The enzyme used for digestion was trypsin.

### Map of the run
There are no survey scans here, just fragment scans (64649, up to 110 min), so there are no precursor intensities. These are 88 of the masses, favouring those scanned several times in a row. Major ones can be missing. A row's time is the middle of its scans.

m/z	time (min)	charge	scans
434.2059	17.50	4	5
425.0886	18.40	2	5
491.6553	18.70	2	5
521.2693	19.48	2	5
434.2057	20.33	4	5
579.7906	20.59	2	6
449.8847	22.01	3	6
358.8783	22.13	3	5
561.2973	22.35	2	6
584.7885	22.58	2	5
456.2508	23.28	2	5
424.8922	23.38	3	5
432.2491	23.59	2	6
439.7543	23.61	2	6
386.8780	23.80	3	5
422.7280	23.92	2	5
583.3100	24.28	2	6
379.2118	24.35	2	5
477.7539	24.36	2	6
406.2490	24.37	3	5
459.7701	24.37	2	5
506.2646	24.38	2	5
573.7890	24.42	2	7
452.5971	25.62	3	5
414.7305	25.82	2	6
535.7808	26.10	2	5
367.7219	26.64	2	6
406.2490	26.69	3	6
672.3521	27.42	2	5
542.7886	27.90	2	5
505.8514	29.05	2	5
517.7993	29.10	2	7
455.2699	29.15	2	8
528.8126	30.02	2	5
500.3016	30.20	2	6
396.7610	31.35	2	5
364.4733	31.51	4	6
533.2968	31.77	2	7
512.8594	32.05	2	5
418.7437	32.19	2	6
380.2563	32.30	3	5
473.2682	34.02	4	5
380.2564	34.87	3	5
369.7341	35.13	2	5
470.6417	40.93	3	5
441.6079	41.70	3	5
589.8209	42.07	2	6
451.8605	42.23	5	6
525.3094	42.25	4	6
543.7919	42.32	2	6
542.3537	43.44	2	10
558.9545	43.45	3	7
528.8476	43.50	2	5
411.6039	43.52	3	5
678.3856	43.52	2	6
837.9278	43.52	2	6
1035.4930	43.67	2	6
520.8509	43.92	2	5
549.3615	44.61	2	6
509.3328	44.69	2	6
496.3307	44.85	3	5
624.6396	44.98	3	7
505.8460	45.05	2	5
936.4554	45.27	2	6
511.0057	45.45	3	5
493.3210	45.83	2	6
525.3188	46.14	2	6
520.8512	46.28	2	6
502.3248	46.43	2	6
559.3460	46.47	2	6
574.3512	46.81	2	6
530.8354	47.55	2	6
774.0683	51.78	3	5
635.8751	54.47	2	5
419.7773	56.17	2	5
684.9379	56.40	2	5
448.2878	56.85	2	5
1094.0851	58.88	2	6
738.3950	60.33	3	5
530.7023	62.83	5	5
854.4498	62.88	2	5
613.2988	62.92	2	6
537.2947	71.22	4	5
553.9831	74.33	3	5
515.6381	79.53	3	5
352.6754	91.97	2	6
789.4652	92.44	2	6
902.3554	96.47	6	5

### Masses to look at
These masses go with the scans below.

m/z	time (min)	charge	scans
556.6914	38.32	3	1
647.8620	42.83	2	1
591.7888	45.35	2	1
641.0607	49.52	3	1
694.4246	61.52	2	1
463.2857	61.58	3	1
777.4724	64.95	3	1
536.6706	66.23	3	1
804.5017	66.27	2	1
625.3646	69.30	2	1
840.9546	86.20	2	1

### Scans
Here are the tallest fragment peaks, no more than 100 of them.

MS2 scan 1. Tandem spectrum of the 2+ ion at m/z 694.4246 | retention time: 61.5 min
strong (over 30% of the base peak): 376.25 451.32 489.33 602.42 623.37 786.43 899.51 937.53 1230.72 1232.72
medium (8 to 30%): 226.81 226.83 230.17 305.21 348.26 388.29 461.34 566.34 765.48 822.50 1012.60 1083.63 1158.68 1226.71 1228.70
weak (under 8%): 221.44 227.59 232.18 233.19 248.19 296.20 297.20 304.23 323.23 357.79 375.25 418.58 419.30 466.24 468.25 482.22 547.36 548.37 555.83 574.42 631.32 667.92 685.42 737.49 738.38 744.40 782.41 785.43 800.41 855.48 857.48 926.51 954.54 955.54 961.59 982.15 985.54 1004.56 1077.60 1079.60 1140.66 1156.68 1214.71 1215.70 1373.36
Best candidate: (+304.21)-AILYGDK(+304.21) (0.99)
Matched peaks: 451.32 is y1 | 566.34 is y2 | 623.37 is y3 | 786.43 is y4 | 899.51 is y5 | 1012.60 is y6 | 376.25 is b1 | 489.33 is b2 | 602.42 is b3 | 765.48 is b4 | 822.50 is b5 | 937.53 is b6 | 348.26 is a1 | 461.34 is a2 | 574.42 is a3 | 737.49 is a4 | 685.42 is parent-H2O++ | 305.21 is tag ion

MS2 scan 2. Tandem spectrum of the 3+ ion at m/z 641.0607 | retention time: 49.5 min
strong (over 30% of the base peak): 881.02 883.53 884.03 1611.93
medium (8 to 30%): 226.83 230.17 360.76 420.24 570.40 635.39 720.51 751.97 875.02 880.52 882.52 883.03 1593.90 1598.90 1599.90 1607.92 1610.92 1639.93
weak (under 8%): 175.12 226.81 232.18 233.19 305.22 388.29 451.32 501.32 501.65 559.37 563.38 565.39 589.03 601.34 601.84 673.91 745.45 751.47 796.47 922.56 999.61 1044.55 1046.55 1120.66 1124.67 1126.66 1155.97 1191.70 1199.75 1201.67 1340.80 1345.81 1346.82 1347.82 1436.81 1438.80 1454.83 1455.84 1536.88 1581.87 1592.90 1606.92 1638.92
Best candidate: (+304.21)-DFK(+304.21)SDIK(+304.21)R (0.90)
Matched peaks: 175.12 is y1 | 720.51 is y3 | 360.76 is y3++ | 922.56 is y5 | 751.47 is y7++ | 501.32 is y7+++ | 420.24 is b1 | 999.61 is b3 | 1201.67 is b5 | 601.34 is b5++ | 635.39 is parent-NH3+++ | 305.22 is tag ion | 501.65 is y7+++ isotope | 601.84 is b5++ isotope | 751.97 is y7++ isotope

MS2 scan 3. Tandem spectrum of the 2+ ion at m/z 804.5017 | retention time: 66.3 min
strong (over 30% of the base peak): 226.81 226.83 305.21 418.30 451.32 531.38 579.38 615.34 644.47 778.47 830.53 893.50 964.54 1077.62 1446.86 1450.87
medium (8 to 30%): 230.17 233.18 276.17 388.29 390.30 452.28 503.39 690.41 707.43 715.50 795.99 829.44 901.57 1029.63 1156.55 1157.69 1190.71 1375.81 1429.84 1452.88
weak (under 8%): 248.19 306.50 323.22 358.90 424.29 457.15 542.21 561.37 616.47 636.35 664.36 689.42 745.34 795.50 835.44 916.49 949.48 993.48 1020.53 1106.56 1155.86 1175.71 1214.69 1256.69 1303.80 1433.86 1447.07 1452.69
Best candidate: (+304.21)-LIIADAQQK(+304.21) (0.99)
Matched peaks: 451.32 is y1 | 579.38 is y2 | 707.43 is y3 | 778.47 is y4 | 893.50 is y5 | 964.54 is y6 | 1077.62 is y7 | 1190.71 is y8 | 418.30 is b1 | 531.38 is b2 | 644.47 is b3 | 715.50 is b4 | 830.53 is b5 | 901.57 is b6 | 1029.63 is b7 | 1157.69 is b8 | 561.37 is y2-H2O | 689.42 is y3-H2O | 690.41 is y3-NH3 | 390.30 is a1 | 503.39 is a2 | 616.47 is a3 | 795.50 is parent-H2O++ | 795.99 is parent-NH3++ | 305.21 is tag ion

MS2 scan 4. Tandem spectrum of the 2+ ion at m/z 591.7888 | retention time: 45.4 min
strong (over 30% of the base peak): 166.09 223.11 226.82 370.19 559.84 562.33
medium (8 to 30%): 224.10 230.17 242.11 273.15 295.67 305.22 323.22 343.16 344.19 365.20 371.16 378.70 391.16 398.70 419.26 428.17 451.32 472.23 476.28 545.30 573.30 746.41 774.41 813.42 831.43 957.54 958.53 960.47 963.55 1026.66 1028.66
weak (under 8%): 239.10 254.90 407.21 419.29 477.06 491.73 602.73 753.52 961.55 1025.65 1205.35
Best candidate: (+304.21)-NGNPSGEGF (0.99)
Matched peaks: 166.09 is y1 | 223.11 is y2 | 419.26 is b1 | 476.28 is b2 | 774.41 is b5 | 831.43 is b6 | 960.47 is b7 | 391.16 is y4-H2O | 573.30 is b3-NH3 | 813.42 is b6-H2O | 562.33 is a3 | 746.41 is a5 | 224.10 is int PSG-H2O | 242.11 is int PSG | 371.16 is int PSGE | 428.17 is int PSGEG | 305.22 is tag ion

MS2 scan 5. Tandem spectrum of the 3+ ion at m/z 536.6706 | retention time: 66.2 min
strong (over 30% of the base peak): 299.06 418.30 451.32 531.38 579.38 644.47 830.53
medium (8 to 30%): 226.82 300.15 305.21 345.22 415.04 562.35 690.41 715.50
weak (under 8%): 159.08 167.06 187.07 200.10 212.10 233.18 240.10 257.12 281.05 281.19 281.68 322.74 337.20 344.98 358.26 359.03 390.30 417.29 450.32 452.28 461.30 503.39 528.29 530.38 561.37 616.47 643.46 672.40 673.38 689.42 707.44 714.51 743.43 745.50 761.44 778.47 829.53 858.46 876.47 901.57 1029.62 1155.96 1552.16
The same neutral mass as scan 3, at another charge and at about the same time. Shared peaks include scan 3's b4, b5, b6, b7, y1, y2, y3 and y4.
Best candidate: (+304.21)-LIIADAQQK(+304.21) (0.99)
Matched peaks: 451.32 is y1 | 579.38 is y2 | 707.44 is y3 | 778.47 is y4 | 418.30 is b1 | 531.38 is b2 | 644.47 is b3 | 715.50 is b4 | 830.53 is b5 | 901.57 is b6 | 1029.62 is b7 | 561.37 is y2-H2O | 562.35 is y2-NH3 | 281.68 is y2-NH3++ | 689.42 is y3-H2O | 690.41 is y3-NH3 | 761.44 is y4-NH3 | 876.47 is y5-NH3 | 390.30 is a1 | 503.39 is a2 | 616.47 is a3 | 159.08 is int AD-CO | 187.07 is int AD | 200.10 is int AQ | 257.12 is int QQ | 300.15 is int IAD | 305.21 is tag ion

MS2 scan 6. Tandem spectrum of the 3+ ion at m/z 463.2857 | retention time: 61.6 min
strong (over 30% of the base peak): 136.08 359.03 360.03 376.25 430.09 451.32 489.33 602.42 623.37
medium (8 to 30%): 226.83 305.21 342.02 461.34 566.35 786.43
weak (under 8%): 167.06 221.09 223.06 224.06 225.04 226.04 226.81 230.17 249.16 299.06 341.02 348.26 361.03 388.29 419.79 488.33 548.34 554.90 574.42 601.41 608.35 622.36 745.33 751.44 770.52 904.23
The same neutral mass as scan 1, at another charge and at about the same time. Recurring here: that scan's b1, b2, b3, y1, y2, y3 and y4.
Best candidate: (+304.21)-AILYGDK(+304.21) (0.99)
Matched peaks: 451.32 is y1 | 566.35 is y2 | 623.37 is y3 | 786.43 is y4 | 376.25 is b1 | 489.33 is b2 | 602.42 is b3 | 548.34 is y2-H2O | 348.26 is a1 | 461.34 is a2 | 574.42 is a3 | 221.09 is int YG | 136.08 is Y immonium | 305.21 is tag ion

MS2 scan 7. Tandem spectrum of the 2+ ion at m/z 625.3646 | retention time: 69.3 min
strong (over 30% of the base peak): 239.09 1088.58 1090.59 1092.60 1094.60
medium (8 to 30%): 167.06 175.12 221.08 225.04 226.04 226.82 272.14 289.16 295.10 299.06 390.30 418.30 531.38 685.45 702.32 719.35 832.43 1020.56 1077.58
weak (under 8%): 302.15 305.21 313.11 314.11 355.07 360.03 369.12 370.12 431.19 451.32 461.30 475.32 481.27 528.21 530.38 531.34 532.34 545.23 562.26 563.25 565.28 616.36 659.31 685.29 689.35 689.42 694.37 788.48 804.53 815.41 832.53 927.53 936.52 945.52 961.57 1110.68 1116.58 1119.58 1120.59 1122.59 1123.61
Best candidate: (+304.21)-ILPGFENR (0.99)
Matched peaks: 175.12 is y1 | 289.16 is y2 | 565.28 is y4 | 719.35 is y6 | 832.43 is y7 | 418.30 is b1 | 531.38 is b2 | 685.45 is b4 | 832.53 is b5 | 961.57 is b6 | 272.14 is y2-NH3 | 702.32 is y6-NH3 | 815.41 is y7-NH3 | 390.30 is a1 | 804.53 is a5 | 616.36 is parent-H2O++ | 302.15 is int PGF | 431.19 is int PGFE | 545.23 is int PGFEN | 305.21 is tag ion

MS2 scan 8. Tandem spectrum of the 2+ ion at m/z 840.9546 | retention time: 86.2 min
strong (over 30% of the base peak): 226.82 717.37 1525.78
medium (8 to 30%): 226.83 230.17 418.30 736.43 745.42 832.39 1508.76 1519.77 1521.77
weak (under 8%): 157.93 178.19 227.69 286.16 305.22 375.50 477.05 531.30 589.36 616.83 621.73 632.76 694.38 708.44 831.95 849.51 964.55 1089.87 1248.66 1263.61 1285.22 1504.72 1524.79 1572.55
Best candidate: (+304.21)-LGNFIN(+0.98)GELWGR (0.99)
Matched peaks: 531.30 is y4 | 717.37 is y6 | 832.39 is y7 | 1263.61 is y11 | 418.30 is b1 | 589.36 is b3 | 736.43 is b4 | 849.51 is b5 | 964.55 is b6 | 708.44 is a4 | 831.95 is parent-H2O++ | 305.22 is tag ion

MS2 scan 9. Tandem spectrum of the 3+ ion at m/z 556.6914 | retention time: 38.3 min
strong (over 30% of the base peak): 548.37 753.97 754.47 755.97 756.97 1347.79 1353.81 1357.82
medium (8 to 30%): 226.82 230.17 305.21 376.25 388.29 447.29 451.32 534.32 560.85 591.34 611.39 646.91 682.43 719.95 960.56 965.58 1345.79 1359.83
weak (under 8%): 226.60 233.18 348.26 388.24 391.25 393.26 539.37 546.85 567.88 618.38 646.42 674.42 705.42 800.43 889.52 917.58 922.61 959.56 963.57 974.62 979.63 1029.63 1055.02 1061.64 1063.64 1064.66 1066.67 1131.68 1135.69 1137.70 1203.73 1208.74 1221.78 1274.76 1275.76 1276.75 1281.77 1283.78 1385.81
Best candidate: (+304.21)-AASGPK(+304.21)PK(+304.21) (0.99)
Matched peaks: 451.32 is y1 | 548.37 is y2 | 539.37 is y4++ | 567.88 is y5++ | 1221.78 is y6 | 611.39 is y6++ | 646.91 is y7++ | 376.25 is b1 | 447.29 is b2 | 534.32 is b3 | 591.34 is b4 | 560.85 is b6++ | 348.26 is a1 | 674.42 is int SGPK(+304.21) | 305.21 is tag ion

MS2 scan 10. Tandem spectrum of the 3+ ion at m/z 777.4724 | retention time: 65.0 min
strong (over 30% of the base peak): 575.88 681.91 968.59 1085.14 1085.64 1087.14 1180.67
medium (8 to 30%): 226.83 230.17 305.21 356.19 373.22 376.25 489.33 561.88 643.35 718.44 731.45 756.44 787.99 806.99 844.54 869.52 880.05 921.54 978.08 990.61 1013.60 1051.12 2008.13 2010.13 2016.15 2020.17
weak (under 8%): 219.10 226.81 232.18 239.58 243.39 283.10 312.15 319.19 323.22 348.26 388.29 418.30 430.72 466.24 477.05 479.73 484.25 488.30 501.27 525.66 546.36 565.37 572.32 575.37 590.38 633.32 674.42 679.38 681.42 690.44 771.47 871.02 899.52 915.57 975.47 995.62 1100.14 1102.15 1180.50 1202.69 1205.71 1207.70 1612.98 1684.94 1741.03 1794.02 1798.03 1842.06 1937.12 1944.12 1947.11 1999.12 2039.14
Best candidate: (+304.21)-ALTQK(+304.21)PDVIIAAQPTR (0.99)
Matched peaks: 373.22 is y3 | 501.27 is y4 | 572.32 is y5 | 643.35 is y6 | 756.44 is y7 | 869.52 is y8 | 968.59 is y9 | 1180.67 is y11 | 1612.98 is y12 | 806.99 is y12++ | 1741.03 is y13 | 871.02 is y13++ | 921.54 is y14++ | 978.08 is y15++ | 376.25 is b1 | 489.33 is b2 | 590.38 is b3 | 718.44 is b4 | 575.88 is b5++ | 681.91 is b7++ | 731.45 is b8++ | 787.99 is b9++ | 844.54 is b10++ | 880.05 is b11++ | 915.57 is b12++ | 356.19 is y3-NH3 | 484.25 is y4-NH3 | 348.26 is a1 | 690.44 is a4 | 771.47 is parent-H2O+++ | 312.15 is int PDV | 305.21 is tag ion

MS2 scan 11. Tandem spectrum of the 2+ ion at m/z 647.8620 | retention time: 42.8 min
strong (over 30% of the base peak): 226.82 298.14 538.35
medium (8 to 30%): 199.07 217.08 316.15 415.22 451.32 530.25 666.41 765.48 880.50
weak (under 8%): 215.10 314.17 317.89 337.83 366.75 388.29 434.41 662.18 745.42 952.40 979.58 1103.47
Best candidate: DTVVDVQSK(+304.21) (0.99)
Matched peaks: 451.32 is y1 | 538.35 is y2 | 666.41 is y3 | 765.48 is y4 | 880.50 is y5 | 979.58 is y6 | 217.08 is b2 | 316.15 is b3 | 415.22 is b4 | 530.25 is b5 | 199.07 is b2-H2O | 298.14 is b3-H2O | 215.10 is int VD | 314.17 is int VVD

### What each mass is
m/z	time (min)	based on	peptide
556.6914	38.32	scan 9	(+304.21)-AASGPK(+304.21)PK(+304.21)
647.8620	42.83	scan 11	DTVVDVQSK(+304.21)
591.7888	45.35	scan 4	(+304.21)-NGNPSGEGF
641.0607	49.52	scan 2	(+304.21)-DFK(+304.21)SDIK(+304.21)R
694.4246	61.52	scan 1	(+304.21)-AILYGDK(+304.21)
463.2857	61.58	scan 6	(+304.21)-AILYGDK(+304.21)
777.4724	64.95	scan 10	(+304.21)-ALTQK(+304.21)PDVIIAAQPTR
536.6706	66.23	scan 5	(+304.21)-LIIADAQQK(+304.21)
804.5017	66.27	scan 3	(+304.21)-LIIADAQQK(+304.21)
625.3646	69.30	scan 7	(+304.21)-ILPGFENR
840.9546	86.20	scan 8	(+304.21)-LGNFIN(+0.98)GELWGR